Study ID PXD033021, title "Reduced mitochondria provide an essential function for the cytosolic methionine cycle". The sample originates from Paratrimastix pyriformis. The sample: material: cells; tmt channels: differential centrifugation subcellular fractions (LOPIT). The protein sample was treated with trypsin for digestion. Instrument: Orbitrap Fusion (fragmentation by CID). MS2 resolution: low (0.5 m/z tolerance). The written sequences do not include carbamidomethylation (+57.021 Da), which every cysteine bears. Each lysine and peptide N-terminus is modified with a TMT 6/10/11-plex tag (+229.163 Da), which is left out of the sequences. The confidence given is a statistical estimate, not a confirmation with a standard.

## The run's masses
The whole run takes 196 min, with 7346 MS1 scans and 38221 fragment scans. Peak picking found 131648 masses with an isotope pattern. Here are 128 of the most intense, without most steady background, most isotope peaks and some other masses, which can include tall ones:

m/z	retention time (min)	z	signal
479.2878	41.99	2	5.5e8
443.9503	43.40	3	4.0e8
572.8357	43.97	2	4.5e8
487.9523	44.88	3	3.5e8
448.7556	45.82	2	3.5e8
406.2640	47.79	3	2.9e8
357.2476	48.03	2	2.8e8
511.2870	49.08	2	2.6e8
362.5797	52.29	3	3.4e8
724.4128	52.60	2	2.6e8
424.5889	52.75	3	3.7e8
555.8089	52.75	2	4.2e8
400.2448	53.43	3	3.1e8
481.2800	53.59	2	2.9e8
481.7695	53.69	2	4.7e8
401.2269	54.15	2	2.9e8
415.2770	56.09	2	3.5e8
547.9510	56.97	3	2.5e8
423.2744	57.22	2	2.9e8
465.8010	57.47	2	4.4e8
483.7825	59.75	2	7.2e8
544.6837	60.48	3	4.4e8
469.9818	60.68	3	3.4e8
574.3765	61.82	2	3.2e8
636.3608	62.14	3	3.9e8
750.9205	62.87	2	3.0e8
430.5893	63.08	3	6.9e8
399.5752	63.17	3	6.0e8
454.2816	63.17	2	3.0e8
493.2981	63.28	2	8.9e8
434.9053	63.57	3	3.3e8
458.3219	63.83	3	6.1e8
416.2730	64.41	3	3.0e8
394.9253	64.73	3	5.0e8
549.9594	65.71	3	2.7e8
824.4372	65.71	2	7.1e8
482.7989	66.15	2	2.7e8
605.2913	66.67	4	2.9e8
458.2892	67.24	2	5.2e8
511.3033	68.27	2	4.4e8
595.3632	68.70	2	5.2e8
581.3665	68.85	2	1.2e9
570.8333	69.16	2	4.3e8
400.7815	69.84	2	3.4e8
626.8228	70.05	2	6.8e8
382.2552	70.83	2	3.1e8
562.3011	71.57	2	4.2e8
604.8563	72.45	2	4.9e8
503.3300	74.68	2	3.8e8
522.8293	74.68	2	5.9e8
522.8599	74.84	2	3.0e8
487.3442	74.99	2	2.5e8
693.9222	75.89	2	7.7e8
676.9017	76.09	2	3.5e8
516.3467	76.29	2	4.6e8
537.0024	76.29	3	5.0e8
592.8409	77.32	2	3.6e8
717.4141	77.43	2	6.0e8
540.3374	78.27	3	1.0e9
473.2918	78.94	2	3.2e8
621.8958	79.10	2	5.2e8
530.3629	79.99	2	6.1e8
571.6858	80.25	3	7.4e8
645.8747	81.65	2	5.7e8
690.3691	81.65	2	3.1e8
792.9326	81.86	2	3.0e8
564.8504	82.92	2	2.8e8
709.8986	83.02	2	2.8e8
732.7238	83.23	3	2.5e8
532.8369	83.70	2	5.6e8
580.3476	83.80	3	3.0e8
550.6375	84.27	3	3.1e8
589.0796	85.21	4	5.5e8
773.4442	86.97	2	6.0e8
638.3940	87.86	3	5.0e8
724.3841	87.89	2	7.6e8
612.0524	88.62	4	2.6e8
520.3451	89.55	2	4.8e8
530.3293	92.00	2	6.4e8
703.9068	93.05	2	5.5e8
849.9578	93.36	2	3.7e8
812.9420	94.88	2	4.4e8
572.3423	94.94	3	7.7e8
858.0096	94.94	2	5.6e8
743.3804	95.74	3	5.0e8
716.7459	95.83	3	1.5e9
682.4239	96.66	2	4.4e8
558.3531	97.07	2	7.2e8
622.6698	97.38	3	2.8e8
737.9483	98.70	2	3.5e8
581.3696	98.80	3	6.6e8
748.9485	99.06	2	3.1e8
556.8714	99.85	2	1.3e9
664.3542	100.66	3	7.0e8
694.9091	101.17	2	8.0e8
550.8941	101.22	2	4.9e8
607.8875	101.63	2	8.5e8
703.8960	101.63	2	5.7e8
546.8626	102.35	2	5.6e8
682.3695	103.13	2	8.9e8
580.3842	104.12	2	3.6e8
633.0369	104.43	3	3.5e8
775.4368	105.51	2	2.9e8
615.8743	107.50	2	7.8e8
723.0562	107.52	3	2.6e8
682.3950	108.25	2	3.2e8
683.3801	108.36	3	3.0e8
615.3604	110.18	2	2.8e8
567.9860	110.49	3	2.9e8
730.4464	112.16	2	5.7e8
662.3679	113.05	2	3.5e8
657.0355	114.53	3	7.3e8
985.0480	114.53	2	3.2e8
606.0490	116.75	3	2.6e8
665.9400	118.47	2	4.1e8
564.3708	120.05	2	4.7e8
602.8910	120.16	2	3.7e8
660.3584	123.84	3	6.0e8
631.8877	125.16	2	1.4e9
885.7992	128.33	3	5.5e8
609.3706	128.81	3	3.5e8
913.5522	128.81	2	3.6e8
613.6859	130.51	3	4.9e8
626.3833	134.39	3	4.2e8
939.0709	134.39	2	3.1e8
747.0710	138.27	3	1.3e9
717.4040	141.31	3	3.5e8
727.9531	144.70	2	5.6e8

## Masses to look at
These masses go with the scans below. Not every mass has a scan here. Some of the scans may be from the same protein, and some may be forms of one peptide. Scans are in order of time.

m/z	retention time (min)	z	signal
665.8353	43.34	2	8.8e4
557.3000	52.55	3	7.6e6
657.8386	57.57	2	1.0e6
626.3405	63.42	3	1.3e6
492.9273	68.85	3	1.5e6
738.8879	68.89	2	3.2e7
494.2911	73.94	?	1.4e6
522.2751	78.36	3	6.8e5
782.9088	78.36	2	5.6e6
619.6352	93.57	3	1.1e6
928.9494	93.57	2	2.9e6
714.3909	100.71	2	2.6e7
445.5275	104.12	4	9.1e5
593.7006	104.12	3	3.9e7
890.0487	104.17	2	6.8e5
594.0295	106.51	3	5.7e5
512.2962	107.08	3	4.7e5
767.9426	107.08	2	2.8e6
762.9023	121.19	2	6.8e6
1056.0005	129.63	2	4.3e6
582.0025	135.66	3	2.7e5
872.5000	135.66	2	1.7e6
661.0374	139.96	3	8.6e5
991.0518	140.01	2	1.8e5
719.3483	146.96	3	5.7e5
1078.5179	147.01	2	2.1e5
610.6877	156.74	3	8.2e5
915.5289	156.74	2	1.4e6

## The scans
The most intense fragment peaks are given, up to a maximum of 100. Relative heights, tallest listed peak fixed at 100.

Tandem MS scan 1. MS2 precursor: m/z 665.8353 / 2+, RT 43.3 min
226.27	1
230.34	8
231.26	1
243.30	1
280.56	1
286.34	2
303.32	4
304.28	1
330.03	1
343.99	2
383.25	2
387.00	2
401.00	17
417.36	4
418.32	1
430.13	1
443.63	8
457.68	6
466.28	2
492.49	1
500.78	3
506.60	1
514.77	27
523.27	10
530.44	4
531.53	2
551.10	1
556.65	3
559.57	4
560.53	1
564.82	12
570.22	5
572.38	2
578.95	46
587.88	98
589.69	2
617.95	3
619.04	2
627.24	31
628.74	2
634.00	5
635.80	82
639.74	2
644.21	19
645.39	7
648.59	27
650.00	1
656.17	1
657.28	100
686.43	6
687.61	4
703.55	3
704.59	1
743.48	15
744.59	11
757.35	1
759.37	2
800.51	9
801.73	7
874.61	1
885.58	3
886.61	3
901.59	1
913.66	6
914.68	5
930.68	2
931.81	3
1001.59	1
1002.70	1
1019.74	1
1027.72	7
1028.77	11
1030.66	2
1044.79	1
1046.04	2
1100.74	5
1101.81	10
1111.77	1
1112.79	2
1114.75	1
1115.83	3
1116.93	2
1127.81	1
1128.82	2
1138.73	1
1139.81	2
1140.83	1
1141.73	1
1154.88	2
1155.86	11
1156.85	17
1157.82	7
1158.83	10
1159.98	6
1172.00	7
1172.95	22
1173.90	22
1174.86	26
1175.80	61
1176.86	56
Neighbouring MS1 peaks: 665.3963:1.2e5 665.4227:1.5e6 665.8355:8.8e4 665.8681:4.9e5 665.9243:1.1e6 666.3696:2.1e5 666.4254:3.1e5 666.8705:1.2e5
Top hit: AVGDM(+15.99)PPDQR (0.85) or AVGDMPP(+15.99)DQR (0.10)
Protein: Uncharacterized protein (PAPYR_8664, A0ABQ8UA89)
Peak identities, taking the likeliest candidate:
y2	303.32
precursor-H2O^2	657.28
a7	885.58
b8	1028.77
a9	1128.82
b9	1156.85
b9 13C	1157.82

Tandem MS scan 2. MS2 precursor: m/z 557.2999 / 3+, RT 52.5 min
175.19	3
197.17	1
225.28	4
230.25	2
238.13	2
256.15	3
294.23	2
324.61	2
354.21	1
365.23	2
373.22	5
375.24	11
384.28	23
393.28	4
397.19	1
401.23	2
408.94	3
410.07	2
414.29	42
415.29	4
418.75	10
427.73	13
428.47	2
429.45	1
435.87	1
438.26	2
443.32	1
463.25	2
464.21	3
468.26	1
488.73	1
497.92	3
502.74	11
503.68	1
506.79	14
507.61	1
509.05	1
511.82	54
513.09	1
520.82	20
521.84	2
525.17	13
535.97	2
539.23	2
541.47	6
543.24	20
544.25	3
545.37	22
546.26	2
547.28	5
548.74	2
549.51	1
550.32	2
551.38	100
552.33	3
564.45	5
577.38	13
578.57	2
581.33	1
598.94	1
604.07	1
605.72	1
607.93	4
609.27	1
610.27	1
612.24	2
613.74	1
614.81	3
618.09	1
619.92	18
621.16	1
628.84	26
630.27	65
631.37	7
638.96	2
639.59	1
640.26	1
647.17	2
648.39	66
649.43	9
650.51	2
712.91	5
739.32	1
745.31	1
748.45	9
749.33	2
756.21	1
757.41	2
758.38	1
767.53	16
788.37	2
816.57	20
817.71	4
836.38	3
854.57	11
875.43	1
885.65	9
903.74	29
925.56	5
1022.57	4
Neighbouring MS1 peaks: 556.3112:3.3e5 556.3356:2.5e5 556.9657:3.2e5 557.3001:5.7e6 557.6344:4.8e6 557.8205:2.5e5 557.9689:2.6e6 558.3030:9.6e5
Top hit: YALAPASHSEPAAR (0.99)
Protein: Uncharacterized protein (PAPYR_8664, A0ABQ8UA89)
Peak identities:
y1	175.19
y7-H2O^2	375.24
y7^2	384.28
b1	393.28
y4	414.29
y4 13C	415.29
y8-H2O^2	418.75
y8^2	427.73
b2	464.21
y10-H2O^2	502.74
y10^2	511.82
b8^2	520.82
y5	543.24
y5 13C	544.25
y11^2	547.28
precursor-H2O^3	551.38
b9^2	564.45
b3	577.38
b3 13C	578.57
b10-H2O^2	619.92
b10^2	628.84
y6	630.27
y6 13C	631.37
b4	648.39
b4 13C	649.43
b12^2	712.91
b13^2	748.45
y7	767.53
b6	816.57
b6 13C	817.71
y8	854.57
b7	903.74
y9	925.56

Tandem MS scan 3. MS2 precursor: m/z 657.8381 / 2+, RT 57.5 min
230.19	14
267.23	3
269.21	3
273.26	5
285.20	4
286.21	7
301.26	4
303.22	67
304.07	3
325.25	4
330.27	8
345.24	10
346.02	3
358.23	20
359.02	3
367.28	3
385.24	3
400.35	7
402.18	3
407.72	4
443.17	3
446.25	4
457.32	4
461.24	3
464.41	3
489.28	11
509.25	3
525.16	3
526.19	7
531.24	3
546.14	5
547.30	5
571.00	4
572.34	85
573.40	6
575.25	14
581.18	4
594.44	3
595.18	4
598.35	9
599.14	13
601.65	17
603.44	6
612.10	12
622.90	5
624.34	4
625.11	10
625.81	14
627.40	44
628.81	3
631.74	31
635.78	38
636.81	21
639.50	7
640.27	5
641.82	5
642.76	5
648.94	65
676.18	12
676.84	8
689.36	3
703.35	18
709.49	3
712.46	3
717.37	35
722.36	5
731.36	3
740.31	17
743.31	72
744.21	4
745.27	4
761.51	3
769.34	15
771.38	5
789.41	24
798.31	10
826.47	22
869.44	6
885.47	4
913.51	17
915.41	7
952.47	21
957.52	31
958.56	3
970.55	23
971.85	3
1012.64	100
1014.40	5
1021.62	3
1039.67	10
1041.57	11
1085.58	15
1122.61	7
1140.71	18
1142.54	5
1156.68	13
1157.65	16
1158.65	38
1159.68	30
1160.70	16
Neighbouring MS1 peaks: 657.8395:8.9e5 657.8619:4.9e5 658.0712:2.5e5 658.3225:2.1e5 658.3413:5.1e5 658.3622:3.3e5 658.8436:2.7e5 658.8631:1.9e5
Relative to scan 1, the neutral mass is about 15.99 Da lighter. Shared peaks include that scan's y2. Moved by the same mass: scan 1's b8 to 1012.64, b9 to 1140.71.
Top hit: AVGDMPPDQR (0.99)
Protein: Uncharacterized protein (PAPYR_8664, A0ABQ8UA89)
Peak identities:
a1	273.26
y2-H2O	285.20
y2-NH3	286.21
b1	301.26
y2	303.22
b2	400.35
b3	457.32
b4	572.34
b4 13C	573.40
y5	612.10
precursor-H2O^2	648.94
b5	703.35
y6	743.31
y6 13C	744.21
y8	915.41
b8	1012.64
y9	1014.40
b9-H2O	1122.61
b9	1140.71

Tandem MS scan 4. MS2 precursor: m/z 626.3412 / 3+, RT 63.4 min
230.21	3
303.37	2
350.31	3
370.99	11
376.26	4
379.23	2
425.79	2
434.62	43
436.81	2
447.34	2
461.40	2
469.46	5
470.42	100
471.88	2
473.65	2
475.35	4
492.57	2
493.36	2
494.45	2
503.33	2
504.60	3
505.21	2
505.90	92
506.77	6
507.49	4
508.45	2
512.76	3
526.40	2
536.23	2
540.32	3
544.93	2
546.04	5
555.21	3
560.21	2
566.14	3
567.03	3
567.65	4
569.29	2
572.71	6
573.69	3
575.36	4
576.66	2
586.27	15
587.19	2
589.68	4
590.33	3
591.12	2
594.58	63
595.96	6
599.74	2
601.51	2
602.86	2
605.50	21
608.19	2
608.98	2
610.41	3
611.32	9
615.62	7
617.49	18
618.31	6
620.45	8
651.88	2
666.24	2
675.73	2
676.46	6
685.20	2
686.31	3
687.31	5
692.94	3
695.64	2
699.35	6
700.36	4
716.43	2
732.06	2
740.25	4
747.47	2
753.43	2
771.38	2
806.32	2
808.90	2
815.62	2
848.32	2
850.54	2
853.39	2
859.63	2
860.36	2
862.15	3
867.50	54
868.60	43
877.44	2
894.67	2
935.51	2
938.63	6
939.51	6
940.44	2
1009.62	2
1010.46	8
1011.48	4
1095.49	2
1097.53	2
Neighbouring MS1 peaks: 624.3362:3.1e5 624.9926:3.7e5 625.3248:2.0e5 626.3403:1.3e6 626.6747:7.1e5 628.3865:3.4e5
Top hit: AAPAAEQAAPAPVAEQR (0.99)
Protein: proline--tRNA ligase (PAPYR_8004, A0ABQ8UBN1)
Peak identities:
b6^2	370.99
y8^2	434.62
y4	503.33
b4	540.32
b5	611.32
precursor-H2O^3	620.45
y6	699.35
y8	867.50
y9	938.63
b9	1010.46
b9 13C	1011.48

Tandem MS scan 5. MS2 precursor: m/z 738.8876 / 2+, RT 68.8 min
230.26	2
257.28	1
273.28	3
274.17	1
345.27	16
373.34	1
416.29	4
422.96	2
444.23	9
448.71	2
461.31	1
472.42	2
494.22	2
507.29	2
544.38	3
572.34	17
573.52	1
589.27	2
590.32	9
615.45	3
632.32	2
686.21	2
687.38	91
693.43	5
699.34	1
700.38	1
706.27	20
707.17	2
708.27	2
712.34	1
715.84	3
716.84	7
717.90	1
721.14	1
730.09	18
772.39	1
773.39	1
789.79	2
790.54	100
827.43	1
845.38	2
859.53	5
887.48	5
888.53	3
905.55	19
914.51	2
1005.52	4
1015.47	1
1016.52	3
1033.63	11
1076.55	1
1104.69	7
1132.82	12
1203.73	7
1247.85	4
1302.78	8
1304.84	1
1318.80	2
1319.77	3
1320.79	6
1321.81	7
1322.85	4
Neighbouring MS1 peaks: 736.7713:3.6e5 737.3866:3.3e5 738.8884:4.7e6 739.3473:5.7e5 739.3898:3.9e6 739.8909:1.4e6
Top hit: DVQN(+0.98)GTCVVVR (0.99)
Protein: proline--tRNA ligase (PAPYR_8004, A0ABQ8UBN1)
Peak identities:
b1	345.27
y3	373.34
a2	416.29
b2	444.23
y4	472.42
a3	544.38
b3	572.34
b3 13C	573.52
y5-NH3	615.45
b4	687.38
precursor-H2O^2	730.09
y7	790.54
b6	845.38
y8-H2O	887.48
y8	905.55
b7	1005.52
y9-NH3	1016.52
y9	1033.63
b8	1104.69
y10	1132.82
b9	1203.73
b10	1302.78

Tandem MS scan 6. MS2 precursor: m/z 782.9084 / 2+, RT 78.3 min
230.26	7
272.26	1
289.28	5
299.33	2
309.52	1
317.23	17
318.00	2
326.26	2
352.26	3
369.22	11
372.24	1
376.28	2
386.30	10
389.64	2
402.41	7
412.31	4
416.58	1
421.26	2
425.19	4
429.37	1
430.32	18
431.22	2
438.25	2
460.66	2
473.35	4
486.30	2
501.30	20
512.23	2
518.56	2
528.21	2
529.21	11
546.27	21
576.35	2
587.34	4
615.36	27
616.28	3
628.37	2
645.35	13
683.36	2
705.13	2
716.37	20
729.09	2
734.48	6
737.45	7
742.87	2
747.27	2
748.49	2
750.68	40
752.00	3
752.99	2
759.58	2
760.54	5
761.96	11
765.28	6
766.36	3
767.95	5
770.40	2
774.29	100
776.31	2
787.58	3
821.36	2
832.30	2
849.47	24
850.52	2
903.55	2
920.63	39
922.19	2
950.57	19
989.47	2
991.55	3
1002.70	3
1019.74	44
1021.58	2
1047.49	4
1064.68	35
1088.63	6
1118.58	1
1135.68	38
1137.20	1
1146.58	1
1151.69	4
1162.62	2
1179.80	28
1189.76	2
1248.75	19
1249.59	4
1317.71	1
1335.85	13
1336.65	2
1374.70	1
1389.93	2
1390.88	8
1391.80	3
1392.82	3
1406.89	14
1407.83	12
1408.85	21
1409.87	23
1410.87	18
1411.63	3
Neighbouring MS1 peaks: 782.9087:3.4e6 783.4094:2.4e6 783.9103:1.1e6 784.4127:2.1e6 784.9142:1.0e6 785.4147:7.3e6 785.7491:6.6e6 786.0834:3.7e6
Top hit: SLANYAAVCPNR (0.99)
Protein: Uncharacterized protein (PAPYR_8664, A0ABQ8UA89)
Peak identities:
b1	317.23
y3-NH3	369.22
y3	386.30
a2	402.41
b2-H2O	412.31
b2	430.32
b2 13C	431.22
a3	473.35
b3	501.30
y4-NH3	529.21
y4	546.27
a4	587.34
b4	615.36
b4 13C	616.28
y5-NH3	628.37
y5	645.35
y6	716.37
b5-H2O	760.54
y7-NH3	770.40
precursor-H2O^2	774.29
y7	787.58
b6	849.47
b6 13C	850.52
b7	920.63
y8	950.57
b8-NH3	1002.70
b8	1019.74
y9-NH3	1047.49
y9	1064.68
y10	1135.68
a9	1151.69
b9-NH3	1162.62
b9	1179.80
y11	1248.75
y11 13C	1249.59
b11	1390.88
b11 13C	1391.80

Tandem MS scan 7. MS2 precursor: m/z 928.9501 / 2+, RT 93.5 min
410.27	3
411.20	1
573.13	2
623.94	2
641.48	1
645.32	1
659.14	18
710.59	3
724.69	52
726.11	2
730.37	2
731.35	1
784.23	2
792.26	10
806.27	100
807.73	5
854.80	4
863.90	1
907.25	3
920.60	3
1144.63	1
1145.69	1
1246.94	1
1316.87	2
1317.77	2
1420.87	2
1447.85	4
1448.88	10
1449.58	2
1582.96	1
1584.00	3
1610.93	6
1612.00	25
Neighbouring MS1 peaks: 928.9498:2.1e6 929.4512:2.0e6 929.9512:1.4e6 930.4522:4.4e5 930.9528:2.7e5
Top hit: CALRPTSETAMYPM (0.85)
Protein: proline--tRNA ligase (PAPYR_8004, A0ABQ8UBN1)
Peak identities:
y3	410.27
y3 13C	411.20
b10^2	659.14
b11^2	724.69
b12^2	806.27
b13^2	854.80
b10	1316.87
b11	1447.85
b12	1610.93

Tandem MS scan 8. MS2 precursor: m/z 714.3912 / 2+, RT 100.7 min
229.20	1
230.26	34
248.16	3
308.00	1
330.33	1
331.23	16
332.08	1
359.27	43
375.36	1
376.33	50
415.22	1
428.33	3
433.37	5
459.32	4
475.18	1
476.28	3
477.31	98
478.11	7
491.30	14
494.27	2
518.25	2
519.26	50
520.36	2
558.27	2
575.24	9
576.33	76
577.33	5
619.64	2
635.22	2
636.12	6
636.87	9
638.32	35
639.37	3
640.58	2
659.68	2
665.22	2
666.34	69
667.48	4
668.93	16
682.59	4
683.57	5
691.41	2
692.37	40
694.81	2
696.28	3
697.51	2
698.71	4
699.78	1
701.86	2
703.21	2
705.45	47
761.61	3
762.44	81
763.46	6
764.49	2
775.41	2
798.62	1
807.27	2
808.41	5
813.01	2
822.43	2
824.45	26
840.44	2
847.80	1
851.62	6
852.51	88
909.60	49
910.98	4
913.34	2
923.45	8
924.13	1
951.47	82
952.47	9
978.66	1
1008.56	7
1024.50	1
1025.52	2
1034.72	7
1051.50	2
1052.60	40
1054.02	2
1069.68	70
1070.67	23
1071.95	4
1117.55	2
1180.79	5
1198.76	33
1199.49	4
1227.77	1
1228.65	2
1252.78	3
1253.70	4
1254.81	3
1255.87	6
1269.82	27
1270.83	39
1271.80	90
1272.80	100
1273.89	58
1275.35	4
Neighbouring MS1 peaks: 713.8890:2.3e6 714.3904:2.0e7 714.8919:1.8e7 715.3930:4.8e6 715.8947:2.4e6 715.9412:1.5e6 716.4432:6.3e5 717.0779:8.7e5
Top hit: ECFWVTK (0.99)
Protein: proline--tRNA ligase (PAPYR_8004, A0ABQ8UBN1)
Peak identities:
a1	331.23
b1	359.27
y1	376.33
y2-H2O	459.32
y2	477.31
a2	491.30
b2	519.26
b2 13C	520.36
y3	576.33
y3 13C	577.33
a3	638.32
b3	666.34
b3 13C	667.48
precursor-H2O^2	705.45
y4	762.44
y4 13C	763.46
a4	824.45
b4	852.51
y5	909.60
a5	923.45
b5	951.47
b5 13C	952.47
b6	1052.60
y6	1069.68
y6 13C	1070.67

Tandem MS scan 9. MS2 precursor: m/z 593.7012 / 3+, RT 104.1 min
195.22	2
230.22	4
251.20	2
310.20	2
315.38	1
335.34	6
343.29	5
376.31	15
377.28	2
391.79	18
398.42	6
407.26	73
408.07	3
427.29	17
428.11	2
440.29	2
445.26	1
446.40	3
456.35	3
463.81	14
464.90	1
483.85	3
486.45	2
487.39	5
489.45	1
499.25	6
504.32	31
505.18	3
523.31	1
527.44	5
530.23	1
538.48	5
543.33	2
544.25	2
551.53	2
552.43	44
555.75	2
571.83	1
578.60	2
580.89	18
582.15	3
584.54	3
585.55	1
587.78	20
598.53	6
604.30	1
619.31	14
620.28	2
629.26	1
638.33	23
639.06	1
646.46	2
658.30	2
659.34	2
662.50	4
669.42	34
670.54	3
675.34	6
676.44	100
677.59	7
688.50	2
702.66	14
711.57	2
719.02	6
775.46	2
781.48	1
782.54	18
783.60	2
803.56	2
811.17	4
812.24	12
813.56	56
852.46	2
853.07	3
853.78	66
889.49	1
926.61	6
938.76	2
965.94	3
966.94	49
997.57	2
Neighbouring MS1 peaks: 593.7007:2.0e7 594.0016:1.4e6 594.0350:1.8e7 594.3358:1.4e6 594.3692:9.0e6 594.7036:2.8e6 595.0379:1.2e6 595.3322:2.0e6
Top hit: ILAAALAIHGDQK (0.99)
Protein: proline--tRNA ligase (PAPYR_8004, A0ABQ8UBN1)
Peak identities:
b1	343.29
y1	376.31
y1 13C	377.28
b6^2	391.79
y5^2	407.26
b7^2	427.29
b2	456.35
y6^2	463.81
b8^2	483.85
y2-H2O	486.45
y2-NH3	487.39
y2	504.32
y2 13C	505.18
b3	527.44
b9^2	552.43
b10^2	580.89
precursor-H2O^3	587.78
b4	598.53
y3	619.31
y3 13C	620.28
b11^2	638.33
y11^2	662.50
b5	669.42
b5 13C	670.54
y4	676.44
y4 13C	677.59
b12^2	702.66
y12^2	719.02
b6	782.54
b6 13C	783.60
y5	813.56
b7	853.78
y6	926.61
b8	966.94
y7	997.57

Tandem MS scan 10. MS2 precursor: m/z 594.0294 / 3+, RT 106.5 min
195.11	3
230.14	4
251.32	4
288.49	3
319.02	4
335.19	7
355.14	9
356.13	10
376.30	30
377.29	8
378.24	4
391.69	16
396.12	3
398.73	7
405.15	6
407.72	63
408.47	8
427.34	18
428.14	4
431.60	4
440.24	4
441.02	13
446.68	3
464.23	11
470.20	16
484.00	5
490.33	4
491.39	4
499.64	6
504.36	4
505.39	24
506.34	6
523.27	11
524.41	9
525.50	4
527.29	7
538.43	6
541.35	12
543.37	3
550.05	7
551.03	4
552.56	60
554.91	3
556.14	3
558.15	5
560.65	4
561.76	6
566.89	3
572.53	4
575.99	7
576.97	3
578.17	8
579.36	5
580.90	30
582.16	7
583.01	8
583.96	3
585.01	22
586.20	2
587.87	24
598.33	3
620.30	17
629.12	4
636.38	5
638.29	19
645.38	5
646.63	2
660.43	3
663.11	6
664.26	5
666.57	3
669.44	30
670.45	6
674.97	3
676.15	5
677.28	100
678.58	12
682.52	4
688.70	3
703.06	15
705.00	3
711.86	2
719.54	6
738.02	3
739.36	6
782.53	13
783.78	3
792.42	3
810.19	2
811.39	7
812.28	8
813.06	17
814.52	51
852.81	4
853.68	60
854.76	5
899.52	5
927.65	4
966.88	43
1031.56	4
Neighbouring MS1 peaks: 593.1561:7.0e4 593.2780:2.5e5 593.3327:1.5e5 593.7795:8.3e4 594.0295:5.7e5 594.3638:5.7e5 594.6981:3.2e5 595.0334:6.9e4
Against scan 9, the neutral mass is about 0.98 Da heavier. Shared peaks include scan 9's b8, b9^2, b10^2, b11^2, b12^2, y1, y5^2 and y6^2.
Top hit: ILAAALAIHGDQ(+0.98)K (0.99)
Protein: proline--tRNA ligase (PAPYR_8004, A0ABQ8UBN1)
Peak identities:
y1	376.30
y1 13C	377.29
b6^2	391.69
y5^2	407.72
b7^2	427.34
y6^2	464.23
y2	505.39
y2 13C	506.34
b9^2	552.56
b10^2	580.90
y9-H2O^2	583.01
b4	598.33
y3	620.30
b11^2	638.29
b5	669.44
b5 13C	670.45
y4	677.28
b12^2	703.06
b6	782.53
y5	814.52
b7	853.68
b7 13C	854.76
y6	927.65
b8	966.88

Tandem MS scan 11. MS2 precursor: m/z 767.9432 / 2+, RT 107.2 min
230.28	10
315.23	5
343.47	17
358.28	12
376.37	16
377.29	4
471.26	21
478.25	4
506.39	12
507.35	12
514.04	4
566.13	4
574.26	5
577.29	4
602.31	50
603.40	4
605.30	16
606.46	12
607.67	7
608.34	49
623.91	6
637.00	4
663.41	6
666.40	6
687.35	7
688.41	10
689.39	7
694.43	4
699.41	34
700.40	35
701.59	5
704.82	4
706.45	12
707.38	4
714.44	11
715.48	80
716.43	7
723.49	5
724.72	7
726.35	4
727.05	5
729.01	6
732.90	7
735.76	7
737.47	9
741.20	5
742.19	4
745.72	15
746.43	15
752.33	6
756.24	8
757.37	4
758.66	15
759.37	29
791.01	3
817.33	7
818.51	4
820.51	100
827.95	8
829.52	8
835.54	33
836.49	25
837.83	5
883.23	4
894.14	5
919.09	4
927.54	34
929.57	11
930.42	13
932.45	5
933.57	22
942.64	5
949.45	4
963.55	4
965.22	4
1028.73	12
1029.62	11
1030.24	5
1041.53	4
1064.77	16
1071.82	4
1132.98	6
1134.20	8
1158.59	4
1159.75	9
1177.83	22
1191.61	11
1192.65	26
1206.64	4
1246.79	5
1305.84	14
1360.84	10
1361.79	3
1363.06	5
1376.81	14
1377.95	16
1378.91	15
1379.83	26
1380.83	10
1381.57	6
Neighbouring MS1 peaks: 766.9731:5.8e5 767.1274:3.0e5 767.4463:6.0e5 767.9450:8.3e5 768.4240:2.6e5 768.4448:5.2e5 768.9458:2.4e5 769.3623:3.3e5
Top hit: QLMIPDTMK (0.95)
Protein: Uncharacterized protein (PAPYR_8664, A0ABQ8UA89)
Peak identities:
b1	358.28
y1	376.37
y1 13C	377.29
b2	471.26
a3	574.26
b3	602.31
b3 13C	603.40
y3	608.34
y4-NH3	706.45
y4-NH3 13C	707.38
b4	715.48
b4 13C	716.43
y4	723.49
y5	820.51
b6	927.54
y6	933.57
b7	1028.73
y7	1064.77
b8 or y8-H2O	1159.75
y8	1177.83

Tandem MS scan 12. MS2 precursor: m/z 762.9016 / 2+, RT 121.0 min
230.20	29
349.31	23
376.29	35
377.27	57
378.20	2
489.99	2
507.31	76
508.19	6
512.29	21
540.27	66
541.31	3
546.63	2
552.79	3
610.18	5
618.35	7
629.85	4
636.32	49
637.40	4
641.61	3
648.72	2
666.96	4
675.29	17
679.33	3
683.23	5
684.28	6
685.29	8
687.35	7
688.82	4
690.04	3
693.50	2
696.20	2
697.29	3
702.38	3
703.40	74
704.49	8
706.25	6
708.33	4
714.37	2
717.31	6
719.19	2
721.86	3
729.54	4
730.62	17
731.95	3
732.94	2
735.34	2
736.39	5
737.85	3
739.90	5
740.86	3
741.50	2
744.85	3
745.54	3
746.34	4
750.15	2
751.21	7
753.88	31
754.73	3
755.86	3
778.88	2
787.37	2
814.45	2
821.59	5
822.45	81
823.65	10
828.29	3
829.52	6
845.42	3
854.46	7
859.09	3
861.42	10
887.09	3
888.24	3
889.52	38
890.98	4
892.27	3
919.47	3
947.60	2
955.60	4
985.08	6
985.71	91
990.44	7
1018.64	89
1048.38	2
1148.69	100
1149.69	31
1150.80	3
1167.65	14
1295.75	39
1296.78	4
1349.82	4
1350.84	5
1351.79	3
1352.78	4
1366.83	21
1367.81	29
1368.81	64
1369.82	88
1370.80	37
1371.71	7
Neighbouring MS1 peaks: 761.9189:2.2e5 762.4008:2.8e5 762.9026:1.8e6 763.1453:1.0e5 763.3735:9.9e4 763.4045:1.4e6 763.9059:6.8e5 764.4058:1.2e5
Top hit: FYYWEMK (0.99)
Protein: proline--tRNA ligase (PAPYR_8004, A0ABQ8UBN1)
Peak identities:
a1	349.31
y1	376.29
b1	377.27
b1 13C	378.20
y2	507.31
y2 13C	508.19
a2	512.29
b2	540.27
b2 13C	541.31
y3-H2O	618.35
y3	636.32
y3 13C	637.40
a3	675.29
b3-H2O	685.29
b3	703.40
b3 13C	704.49
precursor-H2O^2	753.88
y4	822.45
y4 13C	823.65
a4	861.42
b4	889.52
y5	985.71
b5	1018.64
y6	1148.69
y6 13C	1149.69

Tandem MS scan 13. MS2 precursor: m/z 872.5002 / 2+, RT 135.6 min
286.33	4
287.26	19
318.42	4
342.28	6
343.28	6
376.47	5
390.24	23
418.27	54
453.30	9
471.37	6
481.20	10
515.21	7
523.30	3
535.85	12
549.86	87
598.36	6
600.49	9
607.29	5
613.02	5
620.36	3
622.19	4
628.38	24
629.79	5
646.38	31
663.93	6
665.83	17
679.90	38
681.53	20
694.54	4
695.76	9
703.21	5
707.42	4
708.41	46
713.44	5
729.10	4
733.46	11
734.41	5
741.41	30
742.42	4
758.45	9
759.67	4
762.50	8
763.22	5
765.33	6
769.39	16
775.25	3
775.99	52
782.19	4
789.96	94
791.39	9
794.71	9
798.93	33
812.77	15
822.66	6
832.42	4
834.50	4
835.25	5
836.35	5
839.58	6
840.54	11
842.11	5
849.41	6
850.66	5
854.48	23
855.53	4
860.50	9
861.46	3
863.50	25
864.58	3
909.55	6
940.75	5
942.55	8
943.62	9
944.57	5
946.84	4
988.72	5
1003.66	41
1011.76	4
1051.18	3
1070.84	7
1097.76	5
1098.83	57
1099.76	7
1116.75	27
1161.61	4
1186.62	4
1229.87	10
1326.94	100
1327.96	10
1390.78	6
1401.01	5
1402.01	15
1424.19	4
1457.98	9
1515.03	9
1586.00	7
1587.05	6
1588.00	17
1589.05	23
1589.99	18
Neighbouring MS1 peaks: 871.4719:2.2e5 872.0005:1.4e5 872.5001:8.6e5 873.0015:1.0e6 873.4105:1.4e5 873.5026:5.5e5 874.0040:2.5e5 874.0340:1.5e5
Top hit: GMPILKPYGYF (0.99)
Protein: proline--tRNA ligase (PAPYR_8004, A0ABQ8UBN1)
Peak identities:
b1	287.26
a2	390.24
b2	418.27
b6^2	549.86
a4	600.49
b4	628.38
y5	646.38
y9^2	663.93
b8^2	679.90
b9^2	708.41
b5	741.41
b5 13C	742.42
b10^2	789.96
precursor-H2O^2	863.50
y6	1003.66
a6	1070.84
b6	1098.83
y7	1116.75
y8	1229.87
y9	1326.94
y9 13C	1327.96
y10	1457.98

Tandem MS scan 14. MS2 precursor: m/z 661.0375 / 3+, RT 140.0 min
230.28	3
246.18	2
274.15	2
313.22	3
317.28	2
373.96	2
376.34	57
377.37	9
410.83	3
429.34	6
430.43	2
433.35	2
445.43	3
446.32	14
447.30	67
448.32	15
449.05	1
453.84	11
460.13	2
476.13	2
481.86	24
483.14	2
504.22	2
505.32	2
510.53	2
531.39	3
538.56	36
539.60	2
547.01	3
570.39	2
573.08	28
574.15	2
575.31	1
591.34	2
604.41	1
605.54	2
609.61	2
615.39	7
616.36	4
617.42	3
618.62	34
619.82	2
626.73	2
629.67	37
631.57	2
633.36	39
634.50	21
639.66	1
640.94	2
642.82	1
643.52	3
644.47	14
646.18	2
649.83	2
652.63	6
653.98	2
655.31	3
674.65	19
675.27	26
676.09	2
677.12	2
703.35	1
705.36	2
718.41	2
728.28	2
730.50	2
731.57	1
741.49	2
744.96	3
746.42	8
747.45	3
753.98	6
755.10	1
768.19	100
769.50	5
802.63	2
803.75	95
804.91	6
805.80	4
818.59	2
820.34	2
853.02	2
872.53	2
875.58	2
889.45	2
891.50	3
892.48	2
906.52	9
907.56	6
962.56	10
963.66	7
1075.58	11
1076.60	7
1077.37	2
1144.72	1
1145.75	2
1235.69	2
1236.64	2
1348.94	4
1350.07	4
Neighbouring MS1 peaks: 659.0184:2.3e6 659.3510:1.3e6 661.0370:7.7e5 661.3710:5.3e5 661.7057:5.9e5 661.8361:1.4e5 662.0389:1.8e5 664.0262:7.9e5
Top hit: FVDTQAAICLWAK (0.99)
Protein: Uncharacterized protein (PAPYR_8664, A0ABQ8UA89)
Peak identities:
y1	376.34
y1 13C	377.37
y2-H2O	429.34
y2-H2O 13C	430.43
b6^2	446.32
y2	447.30
y5^2	453.84
b7^2	481.86
y6^2	510.53
b8^2	538.56
b3	591.34
y3-H2O	615.39
b9^2	618.62
y3	633.36
y3 13C	634.50
b10^2	674.65
y4	746.42
y4 13C	747.45
b11^2	768.19
b12^2	803.75
b5	820.34
b6	891.50
b6 13C	892.48
y5	906.52
y5 13C	907.56
b7	962.56
b7 13C	963.66
b8	1075.58
b8 13C	1076.60

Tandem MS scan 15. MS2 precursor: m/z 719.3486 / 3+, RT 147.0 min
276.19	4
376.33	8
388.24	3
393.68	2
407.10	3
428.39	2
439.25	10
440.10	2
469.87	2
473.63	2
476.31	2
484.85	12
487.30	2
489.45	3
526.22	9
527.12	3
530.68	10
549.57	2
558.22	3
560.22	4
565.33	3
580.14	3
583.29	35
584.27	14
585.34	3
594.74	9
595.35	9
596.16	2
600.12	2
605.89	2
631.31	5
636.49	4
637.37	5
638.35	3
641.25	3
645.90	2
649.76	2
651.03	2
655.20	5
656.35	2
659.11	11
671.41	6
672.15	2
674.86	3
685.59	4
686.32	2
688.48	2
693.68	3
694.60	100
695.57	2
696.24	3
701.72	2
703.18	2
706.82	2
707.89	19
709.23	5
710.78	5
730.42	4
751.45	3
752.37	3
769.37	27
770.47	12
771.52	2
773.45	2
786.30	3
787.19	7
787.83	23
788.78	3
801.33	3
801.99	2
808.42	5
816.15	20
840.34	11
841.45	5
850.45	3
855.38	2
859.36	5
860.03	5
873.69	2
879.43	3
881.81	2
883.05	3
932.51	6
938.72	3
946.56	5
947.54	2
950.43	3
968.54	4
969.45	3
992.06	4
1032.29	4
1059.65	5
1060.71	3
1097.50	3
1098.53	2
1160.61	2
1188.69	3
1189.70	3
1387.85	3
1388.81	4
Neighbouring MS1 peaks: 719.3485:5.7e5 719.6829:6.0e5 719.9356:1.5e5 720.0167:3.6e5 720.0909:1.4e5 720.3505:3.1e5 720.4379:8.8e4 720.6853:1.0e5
Top hit: AADALDCLEQAWGSYTR (0.99)
Protein: proline--tRNA ligase (PAPYR_8004, A0ABQ8UBN1)
Peak identities:
y2	276.19
y3	439.25
y3 13C	440.10
y8^2	484.85
b3	487.30
y4	526.22
y4 13C	527.12
b8^2	530.68
b4	558.22
y5-H2O	565.33
y5	583.29
y5 13C	584.27
b9^2	594.74
y10^2	605.89
b10^2	659.11
b5	671.41
b11^2	694.60
y6	769.37
y6 13C	770.47
b12^2	787.83
b13^2	816.15
y7	840.34
y7 13C	841.45
b14^2	859.36
b7	946.56
b7 13C	947.54
y8	968.54
y8 13C	969.45
b8	1059.65
b8 13C	1060.71
y9	1097.50
y9 13C	1098.53
b9	1188.69

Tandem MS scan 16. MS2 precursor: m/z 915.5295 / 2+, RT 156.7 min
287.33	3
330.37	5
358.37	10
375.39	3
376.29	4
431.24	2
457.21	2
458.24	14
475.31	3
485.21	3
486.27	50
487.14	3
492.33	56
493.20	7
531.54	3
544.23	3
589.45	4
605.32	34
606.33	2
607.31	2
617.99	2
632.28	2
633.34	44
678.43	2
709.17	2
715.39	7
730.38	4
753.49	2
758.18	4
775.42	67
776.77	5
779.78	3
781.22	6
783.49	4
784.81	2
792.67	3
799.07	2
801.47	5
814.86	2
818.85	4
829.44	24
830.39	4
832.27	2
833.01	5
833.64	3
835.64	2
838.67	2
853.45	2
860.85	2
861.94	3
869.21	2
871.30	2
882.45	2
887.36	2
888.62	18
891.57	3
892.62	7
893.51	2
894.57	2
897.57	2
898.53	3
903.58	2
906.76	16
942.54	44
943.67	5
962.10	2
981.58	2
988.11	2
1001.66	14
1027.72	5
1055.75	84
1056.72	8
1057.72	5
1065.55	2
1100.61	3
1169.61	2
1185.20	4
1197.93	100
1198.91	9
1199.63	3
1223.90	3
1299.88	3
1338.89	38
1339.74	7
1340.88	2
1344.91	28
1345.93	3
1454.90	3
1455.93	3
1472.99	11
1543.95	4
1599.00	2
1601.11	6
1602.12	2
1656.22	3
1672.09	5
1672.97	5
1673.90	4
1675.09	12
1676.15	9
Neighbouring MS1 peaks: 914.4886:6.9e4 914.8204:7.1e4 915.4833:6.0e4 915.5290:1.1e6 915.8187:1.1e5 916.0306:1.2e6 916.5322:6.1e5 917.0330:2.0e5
Top hit: GAQFPVLIPADFLGR (0.99)
Protein: proline--tRNA ligase (PAPYR_8004, A0ABQ8UBN1)
Peak identities:
b1	287.33
a2	330.37
b2	358.37
a3	458.24
y4-NH3	475.31
b3	486.27
b3 13C	487.14
y4	492.33
y4 13C	493.20
y5-H2O	589.45
a4	605.32
y5	607.31
b4	633.34
y6	678.43
b5	730.38
y7	775.42
b6	829.44
b6 13C	830.39
y8	888.62
precursor-H2O^2	906.76
b7	942.54
b7 13C	943.67
y9	1001.66
a8	1027.72
b8	1055.75
b8 13C	1056.72
y10	1100.61
y11	1197.93
y11 13C	1198.91
b10	1223.90
b11	1338.89
b11 13C	1339.74
y12	1344.91
y12 13C	1345.93
y13-H2O	1454.90
y13-NH3	1455.93
y13	1472.99
y14	1543.95
b13	1599.00
b14	1656.22

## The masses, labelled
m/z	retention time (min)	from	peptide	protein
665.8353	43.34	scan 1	AVGDM(+15.99)PPDQR (site uncertain)	Uncharacterized protein (A0ABQ8UA89)
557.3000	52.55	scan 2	YALAPASHSEPAAR	Uncharacterized protein (A0ABQ8UA89)
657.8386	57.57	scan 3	AVGDMPPDQR	Uncharacterized protein (A0ABQ8UA89)
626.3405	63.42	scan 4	AAPAAEQAAPAPVAEQR	proline--tRNA ligase (A0ABQ8UBN1)
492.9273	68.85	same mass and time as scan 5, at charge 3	DVQN(+0.98)GTCVVVR	proline--tRNA ligase (A0ABQ8UBN1)
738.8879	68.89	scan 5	DVQN(+0.98)GTCVVVR	proline--tRNA ligase (A0ABQ8UBN1)
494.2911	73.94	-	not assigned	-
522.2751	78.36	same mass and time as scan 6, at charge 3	SLANYAAVCPNR	Uncharacterized protein (A0ABQ8UA89)
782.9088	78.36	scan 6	SLANYAAVCPNR	Uncharacterized protein (A0ABQ8UA89)
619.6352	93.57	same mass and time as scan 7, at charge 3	CALRPTSETAMYPM	proline--tRNA ligase (A0ABQ8UBN1)
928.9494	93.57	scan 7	CALRPTSETAMYPM	proline--tRNA ligase (A0ABQ8UBN1)
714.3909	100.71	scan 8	ECFWVTK	proline--tRNA ligase (A0ABQ8UBN1)
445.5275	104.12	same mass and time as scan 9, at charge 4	ILAAALAIHGDQK	proline--tRNA ligase (A0ABQ8UBN1)
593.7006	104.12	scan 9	ILAAALAIHGDQK	proline--tRNA ligase (A0ABQ8UBN1)
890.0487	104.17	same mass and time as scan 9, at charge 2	ILAAALAIHGDQK	proline--tRNA ligase (A0ABQ8UBN1)
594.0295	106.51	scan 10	ILAAALAIHGDQ(+0.98)K	proline--tRNA ligase (A0ABQ8UBN1)
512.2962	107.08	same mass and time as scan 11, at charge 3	QLMIPDTMK	Uncharacterized protein (A0ABQ8UA89)
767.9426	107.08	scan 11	QLMIPDTMK	Uncharacterized protein (A0ABQ8UA89)
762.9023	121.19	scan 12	FYYWEMK	proline--tRNA ligase (A0ABQ8UBN1)
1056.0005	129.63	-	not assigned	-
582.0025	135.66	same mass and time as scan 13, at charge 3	GMPILKPYGYF	proline--tRNA ligase (A0ABQ8UBN1)
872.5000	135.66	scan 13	GMPILKPYGYF	proline--tRNA ligase (A0ABQ8UBN1)
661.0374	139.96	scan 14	FVDTQAAICLWAK	Uncharacterized protein (A0ABQ8UA89)
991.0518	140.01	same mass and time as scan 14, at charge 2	FVDTQAAICLWAK	Uncharacterized protein (A0ABQ8UA89)
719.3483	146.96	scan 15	AADALDCLEQAWGSYTR	proline--tRNA ligase (A0ABQ8UBN1)
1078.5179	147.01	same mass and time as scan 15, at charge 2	AADALDCLEQAWGSYTR	proline--tRNA ligase (A0ABQ8UBN1)
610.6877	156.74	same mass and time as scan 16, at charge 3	GAQFPVLIPADFLGR	proline--tRNA ligase (A0ABQ8UBN1)
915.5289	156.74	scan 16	GAQFPVLIPADFLGR	proline--tRNA ligase (A0ABQ8UBN1)

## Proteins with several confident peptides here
- Scans 1, 2, 3, 6, 11 and 14: 5 peptides of Uncharacterized protein (PAPYR_8664, A0ABQ8UA89). These scans cover residues 178-190, 215-226, 236-244, 261-270 and 381-394 of its 456 residues.
- Scans 4, 5, 7, 8, 9, 10, 12, 13, 15 and 16: 9 peptides of proline--tRNA ligase (PAPYR_8004, A0ABQ8UBN1). These scans cover residues 8-24, 119-129, 149-163, 174-180, 190-203, 253-269, 350-362, 422-428 and 440-450 of its 570 residues.